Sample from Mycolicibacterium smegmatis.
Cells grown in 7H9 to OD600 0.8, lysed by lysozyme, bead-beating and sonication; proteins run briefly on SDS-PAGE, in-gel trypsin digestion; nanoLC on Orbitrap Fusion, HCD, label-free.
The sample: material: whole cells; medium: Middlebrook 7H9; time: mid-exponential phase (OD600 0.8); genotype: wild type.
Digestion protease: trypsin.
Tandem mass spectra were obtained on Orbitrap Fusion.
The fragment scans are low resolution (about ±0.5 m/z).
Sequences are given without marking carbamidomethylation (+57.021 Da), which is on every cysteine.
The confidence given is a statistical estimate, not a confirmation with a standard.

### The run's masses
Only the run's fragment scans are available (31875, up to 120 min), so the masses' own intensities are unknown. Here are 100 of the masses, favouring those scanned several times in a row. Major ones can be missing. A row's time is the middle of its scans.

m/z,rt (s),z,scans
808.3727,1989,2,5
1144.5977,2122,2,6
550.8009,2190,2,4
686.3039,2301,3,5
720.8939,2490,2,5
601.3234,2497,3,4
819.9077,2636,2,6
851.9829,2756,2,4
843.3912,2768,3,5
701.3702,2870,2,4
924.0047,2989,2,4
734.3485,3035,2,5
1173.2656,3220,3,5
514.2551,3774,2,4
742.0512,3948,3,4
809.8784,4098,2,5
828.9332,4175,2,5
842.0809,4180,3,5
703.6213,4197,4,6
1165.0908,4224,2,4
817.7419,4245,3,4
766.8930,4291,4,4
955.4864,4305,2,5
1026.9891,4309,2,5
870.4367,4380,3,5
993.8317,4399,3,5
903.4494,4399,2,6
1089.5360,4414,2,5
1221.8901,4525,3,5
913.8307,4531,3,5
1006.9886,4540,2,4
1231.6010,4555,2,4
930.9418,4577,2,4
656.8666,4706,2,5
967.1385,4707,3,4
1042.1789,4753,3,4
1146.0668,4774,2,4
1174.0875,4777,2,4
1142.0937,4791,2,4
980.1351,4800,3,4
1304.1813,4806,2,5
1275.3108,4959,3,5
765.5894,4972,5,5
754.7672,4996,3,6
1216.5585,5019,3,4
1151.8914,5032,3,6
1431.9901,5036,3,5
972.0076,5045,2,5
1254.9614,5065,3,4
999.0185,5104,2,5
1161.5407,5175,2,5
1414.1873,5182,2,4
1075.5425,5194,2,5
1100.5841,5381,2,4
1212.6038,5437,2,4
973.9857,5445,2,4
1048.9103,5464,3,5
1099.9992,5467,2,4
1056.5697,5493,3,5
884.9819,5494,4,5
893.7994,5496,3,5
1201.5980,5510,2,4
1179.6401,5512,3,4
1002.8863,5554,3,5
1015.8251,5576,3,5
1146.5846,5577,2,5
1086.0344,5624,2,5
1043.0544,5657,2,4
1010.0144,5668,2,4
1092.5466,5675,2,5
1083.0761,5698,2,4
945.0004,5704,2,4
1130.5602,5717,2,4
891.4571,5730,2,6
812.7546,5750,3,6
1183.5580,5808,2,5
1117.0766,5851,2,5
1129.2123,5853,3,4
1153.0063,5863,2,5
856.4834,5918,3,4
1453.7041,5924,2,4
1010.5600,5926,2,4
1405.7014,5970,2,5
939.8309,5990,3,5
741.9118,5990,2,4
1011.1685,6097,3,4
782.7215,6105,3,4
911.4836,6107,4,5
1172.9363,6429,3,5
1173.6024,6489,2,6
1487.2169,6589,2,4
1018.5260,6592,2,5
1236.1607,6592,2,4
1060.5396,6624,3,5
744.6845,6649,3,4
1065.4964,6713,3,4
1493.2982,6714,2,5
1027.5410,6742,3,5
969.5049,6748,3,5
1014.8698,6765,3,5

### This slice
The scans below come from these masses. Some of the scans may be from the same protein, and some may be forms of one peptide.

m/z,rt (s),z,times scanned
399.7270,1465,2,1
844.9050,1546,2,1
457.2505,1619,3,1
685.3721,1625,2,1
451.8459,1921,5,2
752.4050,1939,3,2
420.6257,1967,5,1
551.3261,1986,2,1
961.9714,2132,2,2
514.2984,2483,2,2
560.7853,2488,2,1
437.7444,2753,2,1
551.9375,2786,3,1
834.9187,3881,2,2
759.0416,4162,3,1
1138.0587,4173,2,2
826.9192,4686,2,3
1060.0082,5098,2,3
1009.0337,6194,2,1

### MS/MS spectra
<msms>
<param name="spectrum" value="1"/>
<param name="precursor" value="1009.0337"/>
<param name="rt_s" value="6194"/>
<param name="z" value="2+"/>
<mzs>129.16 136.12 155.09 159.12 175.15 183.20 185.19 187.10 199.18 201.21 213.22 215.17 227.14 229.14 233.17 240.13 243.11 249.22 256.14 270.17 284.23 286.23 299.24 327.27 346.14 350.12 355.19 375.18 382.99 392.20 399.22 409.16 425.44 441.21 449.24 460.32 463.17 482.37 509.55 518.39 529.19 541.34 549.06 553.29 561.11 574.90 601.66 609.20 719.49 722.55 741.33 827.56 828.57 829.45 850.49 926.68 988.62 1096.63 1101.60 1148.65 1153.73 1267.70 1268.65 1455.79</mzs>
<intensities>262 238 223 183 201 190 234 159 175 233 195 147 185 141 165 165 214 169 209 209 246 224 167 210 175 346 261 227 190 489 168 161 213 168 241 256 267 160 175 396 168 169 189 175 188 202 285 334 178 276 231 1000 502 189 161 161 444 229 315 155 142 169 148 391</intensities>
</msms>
Proposed peptide: IYDAVPGTVIGEINDVVSR (confidence 0.90)
Peaks accounted for: 392.20: b3, 988.62: y9, 1455.79: y14, 1101.60: y10, 463.17: b4, 460.32: y4, 136.12: imm(Y), 175.15: y1, 249.22: a2

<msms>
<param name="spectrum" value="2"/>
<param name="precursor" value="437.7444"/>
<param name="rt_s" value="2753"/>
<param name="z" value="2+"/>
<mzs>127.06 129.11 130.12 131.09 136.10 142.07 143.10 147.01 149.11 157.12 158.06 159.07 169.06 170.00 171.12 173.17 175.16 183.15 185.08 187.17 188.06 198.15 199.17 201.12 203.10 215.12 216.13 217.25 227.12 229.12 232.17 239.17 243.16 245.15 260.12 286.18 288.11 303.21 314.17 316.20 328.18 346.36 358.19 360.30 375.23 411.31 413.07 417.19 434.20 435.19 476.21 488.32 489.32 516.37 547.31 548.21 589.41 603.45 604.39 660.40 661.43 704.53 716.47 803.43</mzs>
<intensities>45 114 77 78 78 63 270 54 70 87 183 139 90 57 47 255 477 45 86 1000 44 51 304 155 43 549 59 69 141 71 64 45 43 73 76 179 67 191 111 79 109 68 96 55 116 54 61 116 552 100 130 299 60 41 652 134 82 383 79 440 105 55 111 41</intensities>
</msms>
Proposed peptide: DVIIMAGR (confidence 0.85); or VDLLVCR (confidence 0.10)
Another sequence also explains some of the peaks.
Peaks accounted for (first sequence): 187.17: a2, 547.31: y5, 434.20: y4, 215.12: b2, 175.16: y1, 660.40: y6, 303.21: y3, 158.06: y1-NH3, 286.18: y3-NH3, 548.21: y5 M+1, 417.19: y4-NH3, 328.18: b3, 661.43: y6 M+1, 435.19: y4 M+1, 157.12: y1-H2O, 232.17: y2

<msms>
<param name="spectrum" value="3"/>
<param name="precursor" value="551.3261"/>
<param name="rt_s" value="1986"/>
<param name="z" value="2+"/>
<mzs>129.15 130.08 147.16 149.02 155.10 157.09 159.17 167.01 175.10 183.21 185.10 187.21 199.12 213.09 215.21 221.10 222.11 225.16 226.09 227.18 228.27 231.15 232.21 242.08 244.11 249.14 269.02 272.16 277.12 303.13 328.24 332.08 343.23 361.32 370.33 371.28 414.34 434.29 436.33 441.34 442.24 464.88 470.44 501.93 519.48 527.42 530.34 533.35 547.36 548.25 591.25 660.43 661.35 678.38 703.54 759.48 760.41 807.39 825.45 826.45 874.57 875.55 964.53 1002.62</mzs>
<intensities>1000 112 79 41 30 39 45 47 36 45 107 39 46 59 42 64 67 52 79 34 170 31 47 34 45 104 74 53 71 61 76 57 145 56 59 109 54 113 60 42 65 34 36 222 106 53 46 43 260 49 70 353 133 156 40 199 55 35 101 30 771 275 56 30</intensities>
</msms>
Relative to scan 2, this peptide measures about 227.16 Da heavier. Recurring here: that scan's y1, y2, y3, y4, y5 and y6. Moved by the same mass: that scan's b2 to 442.24 (b4 here).
Proposed peptide: VKDVIIMAGR (confidence 0.99)
Peaks accounted for: 874.57: y8, 660.43: y6, 875.55: y8 M+1, 547.36: y5, 501.93: y9++, 759.48: y7, 228.27: b2, 343.23: b3, 661.35: y6 M+1, 434.29: y4, 442.24: b4, 303.13: y3, 760.41: y7 M+1, 414.34: a4, 527.42: a5, 548.25: y5 M+1, 232.21: y2, 530.34: y5-NH3, 215.21: y2-NH3, 157.09: y1-H2O, 175.10: y1, 1002.62: y9

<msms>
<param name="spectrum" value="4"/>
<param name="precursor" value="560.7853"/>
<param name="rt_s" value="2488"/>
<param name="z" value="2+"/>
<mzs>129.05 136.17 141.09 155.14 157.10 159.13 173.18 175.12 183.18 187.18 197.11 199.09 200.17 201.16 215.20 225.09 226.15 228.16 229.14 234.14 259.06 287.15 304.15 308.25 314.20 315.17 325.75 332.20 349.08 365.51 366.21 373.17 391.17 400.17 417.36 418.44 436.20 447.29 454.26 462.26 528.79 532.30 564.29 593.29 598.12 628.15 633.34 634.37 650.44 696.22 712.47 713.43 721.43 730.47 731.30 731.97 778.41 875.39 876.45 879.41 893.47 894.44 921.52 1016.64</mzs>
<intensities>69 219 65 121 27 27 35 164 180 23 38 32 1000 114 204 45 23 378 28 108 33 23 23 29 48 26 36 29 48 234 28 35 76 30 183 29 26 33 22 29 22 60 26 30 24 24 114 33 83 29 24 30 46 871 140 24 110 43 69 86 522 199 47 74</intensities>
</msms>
Proposed peptide: NIYPTDIER (confidence 0.99)
Peaks accounted for: 200.17: a2, 730.47: y6, 893.47: y7, 228.16: b2, 136.17: imm(Y), 894.44: y7 M+1, 417.36: y3, 175.12: y1, 731.30: y6 M+1, 633.34: y5, 391.17: b3, 876.45: y7-NH3, 532.30: y4, 875.39: y7-H2O, 373.17: b3-H2O, 634.37: y5 M+1, 447.29: y7++, 713.43: y6-NH3, 418.44: y3 M+1, 157.10: y1-H2O, 712.47: y6-H2O, 304.15: y2, 287.15: y2-NH3

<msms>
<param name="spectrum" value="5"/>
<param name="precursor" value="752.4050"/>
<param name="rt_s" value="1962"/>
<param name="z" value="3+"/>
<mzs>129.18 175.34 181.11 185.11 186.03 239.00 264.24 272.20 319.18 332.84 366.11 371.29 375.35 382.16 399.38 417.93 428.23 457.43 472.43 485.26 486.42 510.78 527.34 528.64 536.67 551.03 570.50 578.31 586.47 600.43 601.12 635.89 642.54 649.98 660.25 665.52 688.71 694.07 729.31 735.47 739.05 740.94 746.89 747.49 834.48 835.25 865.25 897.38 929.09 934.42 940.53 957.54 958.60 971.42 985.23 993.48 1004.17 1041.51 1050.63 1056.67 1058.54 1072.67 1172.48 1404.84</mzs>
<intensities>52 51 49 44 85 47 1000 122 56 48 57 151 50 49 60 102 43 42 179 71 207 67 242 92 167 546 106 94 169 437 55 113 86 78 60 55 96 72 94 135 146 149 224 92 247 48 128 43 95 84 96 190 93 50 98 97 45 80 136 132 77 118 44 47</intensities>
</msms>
Proposed peptide: RIEHQVAHEVVSEVDVRPR (confidence 0.99)
Peaks accounted for: 264.24: y4++, 551.03: b9++, 600.43: b10++, 834.48: b7, 527.34: y4, 746.89: y13++, 486.42: b8++, 957.54: y8, 371.29: a3 or y6++, 735.47: a6, 1056.67: y9, 865.25: b15++, 272.20: y2, 417.93: b7++, 993.48: y17++, 940.53: y8-NH3, 929.09: y16++, 578.31: y10++, 958.60: y8 M+1, 528.64: y9++, 642.54: y5, 649.98: b11++, 399.38: b3, 129.18: a1, 971.42: b8, 332.84: b5++, 1404.84: y12-NH3, 428.23: y3

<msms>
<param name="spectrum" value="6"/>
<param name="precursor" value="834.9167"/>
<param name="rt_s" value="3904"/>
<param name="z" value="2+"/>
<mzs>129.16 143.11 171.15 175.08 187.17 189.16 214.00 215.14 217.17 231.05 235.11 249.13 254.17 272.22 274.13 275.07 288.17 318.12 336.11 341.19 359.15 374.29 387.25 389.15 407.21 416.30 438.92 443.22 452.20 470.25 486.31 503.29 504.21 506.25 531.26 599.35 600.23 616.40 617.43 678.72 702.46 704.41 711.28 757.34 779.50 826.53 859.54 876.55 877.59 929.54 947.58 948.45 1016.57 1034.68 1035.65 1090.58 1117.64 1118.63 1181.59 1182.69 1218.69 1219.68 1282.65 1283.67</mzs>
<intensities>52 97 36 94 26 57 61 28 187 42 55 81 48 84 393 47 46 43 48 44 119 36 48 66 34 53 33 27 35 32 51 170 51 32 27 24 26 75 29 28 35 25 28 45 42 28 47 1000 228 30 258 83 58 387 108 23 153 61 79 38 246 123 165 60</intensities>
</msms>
Proposed peptide: SEGITM[+15.9949]SAPYLSQLR (confidence 0.99)
Peaks accounted for: 876.55: y7, 274.13: b3, 1034.68: y9, 947.58: y8, 877.59: y7 M+1, 217.17: b2, 503.29: y4, 1282.65: y11, 359.15: a4, 1035.65: y9 M+1, 175.08: y1, 948.45: y8 M+1, 1181.59: y10, 616.40: y5, 1283.67: y11 M+1, 1016.57: y9-H2O, 189.16: a2, 416.30: y3, 486.31: y4-NH3, 504.21: y4 M+1, 387.25: b4, 859.54: y7-NH3, 288.17: y2, 779.50: y6, 1182.69: y10 M+1, 438.92: y7++, 470.25: b5-H2O, 929.54: y8-H2O, 704.41: b7-H2O, 599.35: y5-NH3

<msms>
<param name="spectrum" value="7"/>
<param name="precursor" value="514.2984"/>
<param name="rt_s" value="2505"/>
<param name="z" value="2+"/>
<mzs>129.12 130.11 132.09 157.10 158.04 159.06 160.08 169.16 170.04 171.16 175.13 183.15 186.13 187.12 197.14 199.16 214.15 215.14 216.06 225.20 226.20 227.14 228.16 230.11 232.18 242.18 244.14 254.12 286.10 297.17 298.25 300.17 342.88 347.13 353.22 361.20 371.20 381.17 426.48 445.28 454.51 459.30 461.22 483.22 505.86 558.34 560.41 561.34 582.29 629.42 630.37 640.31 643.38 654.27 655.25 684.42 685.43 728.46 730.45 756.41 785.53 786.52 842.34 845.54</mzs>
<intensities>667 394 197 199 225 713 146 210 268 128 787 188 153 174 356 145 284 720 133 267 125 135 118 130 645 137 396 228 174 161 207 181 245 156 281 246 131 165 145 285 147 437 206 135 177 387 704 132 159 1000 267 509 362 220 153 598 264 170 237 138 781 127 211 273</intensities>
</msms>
Proposed peptide: ELGVALQAAR (confidence 0.99)
Peaks accounted for: 629.42: y6, 175.13: y1, 785.53: y8, 215.14: a2, 558.34: y5, 445.28: y4, 225.20: b2-H2O, 630.37: y6 M+1, 157.10: y1-H2O, 300.17: b3, 728.46: y7, 381.17: b4-H2O, 371.20: a4, 786.52: y8 M+1

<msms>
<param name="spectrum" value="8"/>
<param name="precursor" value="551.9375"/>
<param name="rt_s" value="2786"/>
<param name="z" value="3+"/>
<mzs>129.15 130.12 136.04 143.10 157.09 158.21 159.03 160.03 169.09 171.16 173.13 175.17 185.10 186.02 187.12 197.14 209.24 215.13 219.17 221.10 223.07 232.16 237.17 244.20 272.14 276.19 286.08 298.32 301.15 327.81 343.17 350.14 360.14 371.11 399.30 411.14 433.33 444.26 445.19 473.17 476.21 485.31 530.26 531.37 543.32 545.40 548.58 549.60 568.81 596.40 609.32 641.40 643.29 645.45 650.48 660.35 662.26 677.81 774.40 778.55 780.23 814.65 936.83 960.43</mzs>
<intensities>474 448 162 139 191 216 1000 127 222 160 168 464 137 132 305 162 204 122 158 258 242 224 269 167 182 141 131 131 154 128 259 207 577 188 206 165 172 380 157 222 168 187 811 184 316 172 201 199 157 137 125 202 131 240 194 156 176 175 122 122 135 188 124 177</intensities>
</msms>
Proposed peptide: VGVVHTDDWDGIGQR (confidence 0.99)
Peaks accounted for: 159.03: imm(W), 530.26: y5, 360.14: y3, 129.15: a2, 175.17: y1, 343.17: y3-NH3, 645.45: y6, 473.17: y4, 650.48: y11++, 157.09: b2, 286.08: y2-NH3

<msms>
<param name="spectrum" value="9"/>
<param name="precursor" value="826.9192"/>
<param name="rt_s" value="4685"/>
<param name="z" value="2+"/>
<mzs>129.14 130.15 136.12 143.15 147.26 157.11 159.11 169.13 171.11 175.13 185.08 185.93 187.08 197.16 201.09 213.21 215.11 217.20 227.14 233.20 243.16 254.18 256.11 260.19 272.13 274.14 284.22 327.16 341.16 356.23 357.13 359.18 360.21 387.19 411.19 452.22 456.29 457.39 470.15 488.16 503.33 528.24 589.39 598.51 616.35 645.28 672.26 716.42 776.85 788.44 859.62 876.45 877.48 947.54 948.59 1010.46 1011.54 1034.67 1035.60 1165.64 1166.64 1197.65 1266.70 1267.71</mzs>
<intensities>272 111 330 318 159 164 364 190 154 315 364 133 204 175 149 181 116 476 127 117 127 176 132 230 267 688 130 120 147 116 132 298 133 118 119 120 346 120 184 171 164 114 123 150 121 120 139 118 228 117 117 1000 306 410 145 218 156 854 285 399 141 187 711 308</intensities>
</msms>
Compared with scan 6, the neutral mass is about 15.99 Da lighter. The peaks in common include that scan's b3, b4, y1, y4, y5, y7, y8 and y9. Shifted by that mass: scan 6's y10 to 1165.64, y11 to 1266.70.
Proposed peptide: SEGITMSAPYLSQLR (confidence 0.99)
Peaks accounted for: 876.45: y7, 1034.67: y9, 1266.70: y11, 274.14: b3, 217.20: b2, 947.54: y8, 1165.64: y10, 136.12: imm(Y), 175.13: y1, 1267.71: y11 M+1, 877.48: y7 M+1, 359.18: a4, 1035.60: y9 M+1, 488.16: b5, 503.33: y4, 157.11: y1-H2O, 948.59: y8 M+1, 1166.64: y10 M+1, 256.11: b3-H2O, 616.35: y5, 387.19: b4

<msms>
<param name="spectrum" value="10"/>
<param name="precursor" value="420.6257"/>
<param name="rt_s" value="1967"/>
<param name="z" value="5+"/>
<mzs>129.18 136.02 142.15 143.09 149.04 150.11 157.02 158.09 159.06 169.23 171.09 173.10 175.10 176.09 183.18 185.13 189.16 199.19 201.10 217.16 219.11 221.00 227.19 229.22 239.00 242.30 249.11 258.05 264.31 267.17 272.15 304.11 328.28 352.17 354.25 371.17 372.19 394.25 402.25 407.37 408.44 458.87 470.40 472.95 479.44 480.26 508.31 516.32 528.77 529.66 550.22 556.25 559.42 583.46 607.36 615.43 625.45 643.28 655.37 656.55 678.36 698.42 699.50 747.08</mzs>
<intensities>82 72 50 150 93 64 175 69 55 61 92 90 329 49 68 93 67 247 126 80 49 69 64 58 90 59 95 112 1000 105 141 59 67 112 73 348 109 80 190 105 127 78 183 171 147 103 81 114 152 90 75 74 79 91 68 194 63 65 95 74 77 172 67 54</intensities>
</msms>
Against scan 5, the neutral mass is about 156.10 Da lighter. The peaks in common include that scan's y2, y4++, y9++ and y13++. Moved by the same mass, divided by the ion's charge: that scan's b7 to 678.36 (b6 here), b8++ to 408.44 (b7++ here), b9++ to 472.95 (b8++ here).
Proposed peptide: IEHQVAHEVVSEVDVRPR (confidence 0.99)
Peaks accounted for: 264.31: y4++, 371.17: y6++, 175.10: y1, 615.43: b11++, 157.02: y1-H2O, 472.95: b8++, 528.77: y9++, 479.44: y8++, 272.15: y2, 408.44: b7++, 352.17: a3, 508.31: b4, 678.36: b6, 607.36: b5, 747.08: y13++

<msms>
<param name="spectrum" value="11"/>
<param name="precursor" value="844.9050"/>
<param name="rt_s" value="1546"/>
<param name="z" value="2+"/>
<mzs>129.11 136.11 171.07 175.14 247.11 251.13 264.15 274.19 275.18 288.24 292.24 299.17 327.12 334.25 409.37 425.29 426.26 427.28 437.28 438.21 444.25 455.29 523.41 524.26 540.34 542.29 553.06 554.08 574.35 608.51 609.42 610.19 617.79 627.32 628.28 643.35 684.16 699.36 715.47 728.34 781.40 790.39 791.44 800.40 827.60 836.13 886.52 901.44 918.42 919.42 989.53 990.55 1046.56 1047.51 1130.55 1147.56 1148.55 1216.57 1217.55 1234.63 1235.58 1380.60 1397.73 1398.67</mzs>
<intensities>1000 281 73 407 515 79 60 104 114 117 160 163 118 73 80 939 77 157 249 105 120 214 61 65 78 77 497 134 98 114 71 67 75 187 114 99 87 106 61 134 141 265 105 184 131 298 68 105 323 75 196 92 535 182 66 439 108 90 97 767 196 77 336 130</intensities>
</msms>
Proposed peptide: KYYSTGAQYSDHLR (confidence 0.99)
Peaks accounted for: 425.29: y3, 1234.63: y11, 1046.56: y9, 1147.56: y10, 175.14: y1, 1397.73: y12, 918.42: y7, 836.13: parent-H2O++, 136.11: imm(Y), 790.39: y6, 437.28: b3-H2O, 455.29: b3, 989.53: y8, 1235.58: y11 M+1, 627.32: y5, 1047.51: y9 M+1, 292.24: b2, 427.28: a3, 1398.67: y12 M+1, 288.24: y2, 275.18: b2-NH3, 1148.55: y10 M+1, 699.36: y12++, 901.44: y7-NH3, 791.44: y6 M+1, 274.19: b2-H2O, 643.35: b5, 574.35: y10++, 1217.55: y11-NH3, 990.55: y8 M+1, 1216.57: y11-H2O, 540.34: y4, 426.26: y3 M+1, 1380.60: y12-NH3, 542.29: b4, 617.79: y11++, 919.42: y7 M+1, 1130.55: y10-NH3, 524.26: b4-H2O, 264.15: a2

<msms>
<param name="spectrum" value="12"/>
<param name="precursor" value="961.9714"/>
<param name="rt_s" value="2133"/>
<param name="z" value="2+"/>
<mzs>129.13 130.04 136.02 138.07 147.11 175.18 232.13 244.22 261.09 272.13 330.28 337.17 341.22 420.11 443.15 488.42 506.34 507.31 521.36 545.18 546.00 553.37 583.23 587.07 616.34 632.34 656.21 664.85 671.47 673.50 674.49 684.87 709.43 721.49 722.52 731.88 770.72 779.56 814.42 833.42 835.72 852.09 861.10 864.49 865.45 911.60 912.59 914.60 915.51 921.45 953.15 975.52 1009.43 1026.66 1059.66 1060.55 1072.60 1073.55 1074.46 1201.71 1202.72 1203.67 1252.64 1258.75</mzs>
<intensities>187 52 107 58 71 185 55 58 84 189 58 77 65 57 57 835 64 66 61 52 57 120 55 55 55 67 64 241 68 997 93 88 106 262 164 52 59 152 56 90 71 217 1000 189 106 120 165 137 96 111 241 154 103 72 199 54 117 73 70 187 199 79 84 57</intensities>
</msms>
Proposed peptide: SDYPDGVVDHERPLAPR (confidence 0.99)
Peaks accounted for: 861.10: y15++, 673.50: y12++, 488.42: y8++, 953.15: parent-H2O++, 852.09: y15-H2O++, 272.13: y2, 175.18: y1, 975.52: y8, 779.56: y14++, 553.37: y5, 1072.60: y9-H2O, 136.02: imm(Y), 709.43: y6, 833.42: b8, 546.00: y9++

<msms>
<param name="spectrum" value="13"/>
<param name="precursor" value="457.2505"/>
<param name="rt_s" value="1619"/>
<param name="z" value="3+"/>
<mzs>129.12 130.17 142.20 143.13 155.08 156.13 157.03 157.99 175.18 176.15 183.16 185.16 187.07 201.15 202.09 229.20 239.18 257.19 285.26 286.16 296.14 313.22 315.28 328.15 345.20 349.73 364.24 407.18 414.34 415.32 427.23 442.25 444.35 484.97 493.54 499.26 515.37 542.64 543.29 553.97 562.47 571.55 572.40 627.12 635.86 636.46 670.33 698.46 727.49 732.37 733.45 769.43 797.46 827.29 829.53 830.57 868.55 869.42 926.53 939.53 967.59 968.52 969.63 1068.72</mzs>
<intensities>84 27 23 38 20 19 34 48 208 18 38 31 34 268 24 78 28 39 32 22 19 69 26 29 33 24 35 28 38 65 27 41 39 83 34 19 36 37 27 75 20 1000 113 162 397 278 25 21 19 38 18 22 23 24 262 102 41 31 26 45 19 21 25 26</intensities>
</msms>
Proposed peptide: VEGVRPGCAVAVR (confidence 0.99)
Peaks accounted for: 571.55: y11++, 635.86: y12++, 201.15: a2, 829.53: y8, 175.18: y1, 627.12: y12-H2O++, 830.57: y8 M+1, 484.97: y9-NH3++, 229.20: b2, 415.32: y8++, 444.35: y4, 257.19: y2-NH3, 732.37: y7, 515.37: y5, 493.54: y9++, 345.20: y3, 926.53: b9, 968.52: y9-NH3, 733.45: y7 M+1

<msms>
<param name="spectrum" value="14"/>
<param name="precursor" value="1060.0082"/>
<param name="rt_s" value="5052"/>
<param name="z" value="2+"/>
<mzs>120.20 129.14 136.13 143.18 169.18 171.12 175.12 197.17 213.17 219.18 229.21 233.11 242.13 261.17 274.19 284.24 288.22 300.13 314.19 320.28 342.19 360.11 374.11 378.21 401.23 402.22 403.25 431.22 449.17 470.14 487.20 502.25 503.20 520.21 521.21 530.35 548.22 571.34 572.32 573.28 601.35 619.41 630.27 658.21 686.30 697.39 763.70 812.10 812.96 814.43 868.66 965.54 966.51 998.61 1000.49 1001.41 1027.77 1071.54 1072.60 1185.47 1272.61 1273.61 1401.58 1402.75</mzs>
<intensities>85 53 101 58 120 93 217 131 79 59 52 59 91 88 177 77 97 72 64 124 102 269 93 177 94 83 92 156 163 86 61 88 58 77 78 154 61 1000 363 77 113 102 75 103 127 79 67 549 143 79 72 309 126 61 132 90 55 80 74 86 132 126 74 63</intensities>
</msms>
Proposed peptide: ETFAVAVESNAWQDPAEVR (confidence 0.99)
Peaks accounted for: 571.34: y5, 572.32: y5 M+1, 360.11: b3-H2O, 175.12: y1, 378.21: b3, 274.19: y2, 449.17: b4, 431.22: b4-H2O, 530.35: b5-H2O, 1272.61: y11, 1000.49: y8, 686.30: y6, 1273.61: y11 M+1, 601.35: b6-H2O, 619.41: b6, 403.25: y3, 1001.41: y8 M+1, 1185.47: y10, 120.20: imm(F), 1071.54: y9, 814.43: y7, 213.17: b2-H2O, 520.21: a5, 1401.58: y12, 1402.75: y12 M+1, 548.22: b5

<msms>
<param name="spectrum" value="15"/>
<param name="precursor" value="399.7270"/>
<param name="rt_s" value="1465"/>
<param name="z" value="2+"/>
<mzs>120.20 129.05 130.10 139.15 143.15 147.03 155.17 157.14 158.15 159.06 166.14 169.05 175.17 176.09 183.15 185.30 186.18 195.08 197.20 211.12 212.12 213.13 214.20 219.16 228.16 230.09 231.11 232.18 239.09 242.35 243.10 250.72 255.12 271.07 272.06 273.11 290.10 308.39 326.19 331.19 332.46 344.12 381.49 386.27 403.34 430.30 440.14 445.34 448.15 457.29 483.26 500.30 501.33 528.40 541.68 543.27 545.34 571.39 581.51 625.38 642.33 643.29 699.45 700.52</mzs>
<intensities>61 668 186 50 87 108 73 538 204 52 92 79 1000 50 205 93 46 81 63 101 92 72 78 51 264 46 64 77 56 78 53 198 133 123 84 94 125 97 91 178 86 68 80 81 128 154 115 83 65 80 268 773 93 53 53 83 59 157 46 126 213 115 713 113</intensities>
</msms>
Proposed peptide: VGAAPLDR (confidence 0.99)
Peaks accounted for: 175.17: y1, 500.30: y4, 699.45: y7, 129.05: a2, 157.14: b2, 483.26: y4-NH3, 228.16: b3, 642.33: y6, 250.72: y4++, 571.39: y5, 403.34: y3, 625.38: y6-NH3, 290.10: y2, 643.29: y6 M+1, 700.52: y7 M+1, 501.33: y4 M+1, 386.27: y3-NH3, 139.15: b2-H2O

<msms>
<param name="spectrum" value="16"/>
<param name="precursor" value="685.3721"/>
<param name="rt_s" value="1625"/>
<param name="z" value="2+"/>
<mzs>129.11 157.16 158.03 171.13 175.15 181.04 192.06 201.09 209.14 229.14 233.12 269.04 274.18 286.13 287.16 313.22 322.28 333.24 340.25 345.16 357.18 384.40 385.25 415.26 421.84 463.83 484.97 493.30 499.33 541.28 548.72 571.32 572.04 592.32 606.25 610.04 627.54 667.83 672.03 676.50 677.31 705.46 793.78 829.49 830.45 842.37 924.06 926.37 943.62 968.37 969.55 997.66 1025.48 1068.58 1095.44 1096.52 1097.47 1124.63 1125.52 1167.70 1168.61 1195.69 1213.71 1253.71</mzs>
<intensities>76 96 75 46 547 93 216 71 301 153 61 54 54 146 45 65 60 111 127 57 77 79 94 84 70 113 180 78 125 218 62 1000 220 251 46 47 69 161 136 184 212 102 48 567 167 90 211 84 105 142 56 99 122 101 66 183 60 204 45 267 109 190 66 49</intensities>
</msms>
Same neutral mass as scan 13, at another charge and at about the same time. Recurring here: that scan's b2, b9, y1, y3, y8, y8++, y9++ and y11++.
Proposed peptide: VEGVRPGCAVAVR (confidence 0.99)
Peaks accounted for: 571.32: y11++, 829.49: y8, 175.15: y1, 541.28: b5, 1124.63: y11-NH3, 1195.69: b12, 676.50: parent-H2O++, 1096.52: b11, 830.45: y8 M+1, 229.14: b2, 286.13: b3, 1025.48: b10, 463.83: b9++, 1068.58: a11, 157.16: y1-H2O, 385.25: b4, 926.37: b9, 415.26: y8++, 493.30: y9++, 357.18: a4, 201.09: a2, 1097.47: b11 M+1, 345.16: y3, 274.18: y2, 1253.71: y12-NH3, 1125.52: y11-NH3 M+1

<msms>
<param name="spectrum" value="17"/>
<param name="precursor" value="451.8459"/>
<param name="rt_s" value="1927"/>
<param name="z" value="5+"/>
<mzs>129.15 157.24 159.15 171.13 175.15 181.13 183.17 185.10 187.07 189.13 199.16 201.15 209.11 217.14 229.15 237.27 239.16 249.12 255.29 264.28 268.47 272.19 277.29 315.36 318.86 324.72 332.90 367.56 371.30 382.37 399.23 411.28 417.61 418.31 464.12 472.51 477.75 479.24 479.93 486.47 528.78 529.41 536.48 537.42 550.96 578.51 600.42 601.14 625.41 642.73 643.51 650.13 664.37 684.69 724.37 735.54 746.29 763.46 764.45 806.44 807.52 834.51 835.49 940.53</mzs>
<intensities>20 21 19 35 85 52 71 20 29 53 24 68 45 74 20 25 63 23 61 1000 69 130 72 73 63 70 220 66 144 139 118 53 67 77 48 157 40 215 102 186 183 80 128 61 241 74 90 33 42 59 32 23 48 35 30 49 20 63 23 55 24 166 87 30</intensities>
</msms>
The same neutral mass as scan 5, in a different charge state. The peaks in common include that scan's b7, b8++, b9++, b10++, y2, y4++, y9++ and y10++.
Proposed peptide: RIEHQVAHEVVSEVDVRPR (confidence 0.99)
Peaks accounted for: 264.28: y4++, 550.96: b9++, 332.90: b5++, 479.24: y8++, 486.47: b8++, 528.78: y9++, 834.51: b7, 371.30: a3 or y6++, 382.37: b6++, 272.19: y2, 399.23: b3, 600.42: b10++, 835.49: b7 M+1, 175.15: y1, 578.51: y10++, 763.46: b6, 411.28: y3-NH3, 664.37: b5, 625.41: y5-NH3, 940.53: y8-NH3, 764.45: b6 M+1, 129.15: a1

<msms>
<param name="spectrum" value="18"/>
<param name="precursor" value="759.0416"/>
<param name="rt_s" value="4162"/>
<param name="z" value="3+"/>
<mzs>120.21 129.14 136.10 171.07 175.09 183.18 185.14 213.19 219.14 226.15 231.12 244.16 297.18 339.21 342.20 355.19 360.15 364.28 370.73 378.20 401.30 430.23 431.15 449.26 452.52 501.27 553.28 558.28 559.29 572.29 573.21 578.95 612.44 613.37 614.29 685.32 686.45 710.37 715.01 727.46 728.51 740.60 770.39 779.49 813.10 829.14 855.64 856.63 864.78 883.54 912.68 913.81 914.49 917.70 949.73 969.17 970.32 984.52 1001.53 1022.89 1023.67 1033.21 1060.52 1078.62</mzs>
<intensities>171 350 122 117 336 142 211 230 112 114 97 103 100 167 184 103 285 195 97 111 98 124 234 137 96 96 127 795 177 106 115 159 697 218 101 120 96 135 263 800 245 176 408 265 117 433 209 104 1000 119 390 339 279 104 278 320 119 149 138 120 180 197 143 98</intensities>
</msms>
Relative to scan 14, the neutral mass is about 156.10 Da heavier. Recurring here: scan 14's b3, b4 and y1. Shifted by that mass: that scan's y2 to 430.23 (y3 here), y5 to 727.46 (y6 here).
Proposed peptide: ETFAVAVESNAWQDPAEVRR (confidence 0.99)
Peaks accounted for: 864.78: y15++, 727.46: y6, 829.14: y14++, 770.39: y13-H2O++, 175.09: y1, 949.73: y17++, 779.49: y13++, 715.01: y12++, 728.51: y6 M+1, 431.15: b4-H2O, 364.28: y6++, 120.21: imm(F), 578.95: y9++, 449.26: b4, 553.28: y14+++, 430.23: y3, 1022.89: y18++, 378.20: b3, 231.12: b2

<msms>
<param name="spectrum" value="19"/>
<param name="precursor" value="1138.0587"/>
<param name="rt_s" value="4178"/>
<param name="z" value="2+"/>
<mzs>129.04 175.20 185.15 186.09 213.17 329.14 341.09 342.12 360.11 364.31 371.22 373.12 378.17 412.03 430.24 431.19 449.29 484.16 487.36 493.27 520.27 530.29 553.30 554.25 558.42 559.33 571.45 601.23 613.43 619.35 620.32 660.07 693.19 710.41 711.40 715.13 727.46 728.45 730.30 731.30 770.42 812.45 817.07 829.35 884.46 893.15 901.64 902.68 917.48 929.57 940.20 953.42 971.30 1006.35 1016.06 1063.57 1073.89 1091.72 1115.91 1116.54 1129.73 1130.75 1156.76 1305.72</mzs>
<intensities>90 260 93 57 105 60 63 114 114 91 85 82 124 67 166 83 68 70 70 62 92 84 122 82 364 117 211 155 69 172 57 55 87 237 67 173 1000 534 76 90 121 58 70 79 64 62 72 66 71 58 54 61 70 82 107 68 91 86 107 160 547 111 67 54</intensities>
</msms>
The same neutral mass as scan 18, in a different charge state and at about the same time. Shared peaks include that scan's b3, b4, y1, y3, y6 and y12++.
Proposed peptide: ETFAVAVESNAWQDPAEVRR (confidence 0.98)
Peaks accounted for: 727.46: y6, 728.45: y6 M+1, 175.20: y1, 710.41: y6-NH3, 715.13: y12++, 619.35: b6, 430.24: y3, 601.23: b6-H2O, 378.17: b3, 770.42: y13-H2O++, 559.33: y4, 360.11: b3-H2O, 213.17: b2-H2O, 520.27: a5, 1073.89: y19++, 530.29: b5-H2O, 829.35: b8-H2O, 917.48: b9-NH3, 613.43: y5-NH3, 449.29: b4, 1156.76: y9, 711.40: y6-NH3 M+1, 953.42: y8-NH3, 620.32: b6 M+1, 1305.72: b12

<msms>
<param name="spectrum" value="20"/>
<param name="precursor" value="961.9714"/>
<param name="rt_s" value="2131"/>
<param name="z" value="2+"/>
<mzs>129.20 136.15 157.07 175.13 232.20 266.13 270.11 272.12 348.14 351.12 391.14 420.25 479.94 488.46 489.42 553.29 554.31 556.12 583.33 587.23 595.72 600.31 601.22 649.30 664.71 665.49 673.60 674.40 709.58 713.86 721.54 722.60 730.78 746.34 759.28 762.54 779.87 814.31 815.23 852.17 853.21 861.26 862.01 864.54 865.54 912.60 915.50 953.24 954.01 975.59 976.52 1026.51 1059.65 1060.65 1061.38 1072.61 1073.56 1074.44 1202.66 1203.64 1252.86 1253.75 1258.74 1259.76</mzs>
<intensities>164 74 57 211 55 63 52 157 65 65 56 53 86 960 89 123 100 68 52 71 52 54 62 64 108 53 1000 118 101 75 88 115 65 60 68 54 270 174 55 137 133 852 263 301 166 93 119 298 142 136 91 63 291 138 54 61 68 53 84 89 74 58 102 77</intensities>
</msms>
Same precursor as scan 12 and at about the same time. Shared peaks include that scan's y2, y5, y6, y8, y8++, y12++, y14++ and y15++.
Proposed peptide: SDYPDGVVDHERPLAPR (confidence 0.99)
Peaks accounted for: 673.60: y12++, 488.46: y8++, 861.26: y15++, 953.24: parent-H2O++, 779.87: y14++, 175.13: y1 or a2, 272.12: y2, 852.17: y15-H2O++, 975.59: y8, 553.29: y5, 709.58: y6, 976.52: y8 M+1, 136.15: imm(Y), 1073.56: y9-NH3, 348.14: b3-H2O, 1072.61: y9-H2O, 157.07: y1-H2O, 1074.44: y9-NH3 M+1

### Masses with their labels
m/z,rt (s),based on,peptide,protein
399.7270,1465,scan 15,VGAAPLDR,Acyl-CoA dehydrogenase (I7FLM8)
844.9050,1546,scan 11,KYYSTGAQYSDHLR,Acyl-CoA dehydrogenase (I7FLM8)
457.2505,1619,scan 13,VEGVRPGCAVAVR,MSMEG_5435
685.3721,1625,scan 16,VEGVRPGCAVAVR,MSMEG_5435
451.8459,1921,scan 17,RIEHQVAHEVVSEVDVRPR,MSMEG_5435
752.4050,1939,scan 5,RIEHQVAHEVVSEVDVRPR,MSMEG_5435
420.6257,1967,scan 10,IEHQVAHEVVSEVDVRPR,MSMEG_5435
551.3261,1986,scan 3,VKDVIIMAGR,MSMEG_5435
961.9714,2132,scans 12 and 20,SDYPDGVVDHERPLAPR,Phosphohistidine phosphatase (A0R268)
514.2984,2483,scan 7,ELGVALQAAR,Acyl-CoA dehydrogenase (I7FLM8)
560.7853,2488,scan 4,NIYPTDIER,MSMEG_5435
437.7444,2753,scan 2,DVIIMAGR,MSMEG_5435
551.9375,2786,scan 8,VGVVHTDDWDGIGQR,Acyl-CoA dehydrogenase (I7FLM8)
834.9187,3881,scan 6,SEGITM[+15.9949]SAPYLSQLR,Nucleoid-associated protein EspR (A0R656)
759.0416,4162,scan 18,ETFAVAVESNAWQDPAEVRR,MSMEG_5435
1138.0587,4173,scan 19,ETFAVAVESNAWQDPAEVRR,MSMEG_5435
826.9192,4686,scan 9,SEGITMSAPYLSQLR,Nucleoid-associated protein EspR (A0R656)
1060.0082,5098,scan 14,ETFAVAVESNAWQDPAEVR,MSMEG_5435
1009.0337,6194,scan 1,IYDAVPGTVIGEINDVVSR,Phosphohistidine phosphatase (A0R268)

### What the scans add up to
- Scans 1, 12 and 20: 2 peptides of Phosphohistidine phosphatase (MSMEG_5006, A0R268). These scans cover residues 12-28 and 77-95 of its 166 residues.
- Scans 2, 3, 4, 5, 10, 13, 14, 16, 17, 18 and 19: 8 peptides of Putative ligase MSMEG_5435/MSMEI_5285 (MSMEG_5435, A0R3D6). These scans cover residues 436-454, 459-471 and 479-516 of its 545 residues.
- Scans 7, 8, 11 and 15: 4 peptides of Acyl-CoA dehydrogenase (MSMEI_3175, I7FLM8). These scans cover residues 54-61, 158-171, 191-205 and 309-318 of its 406 residues.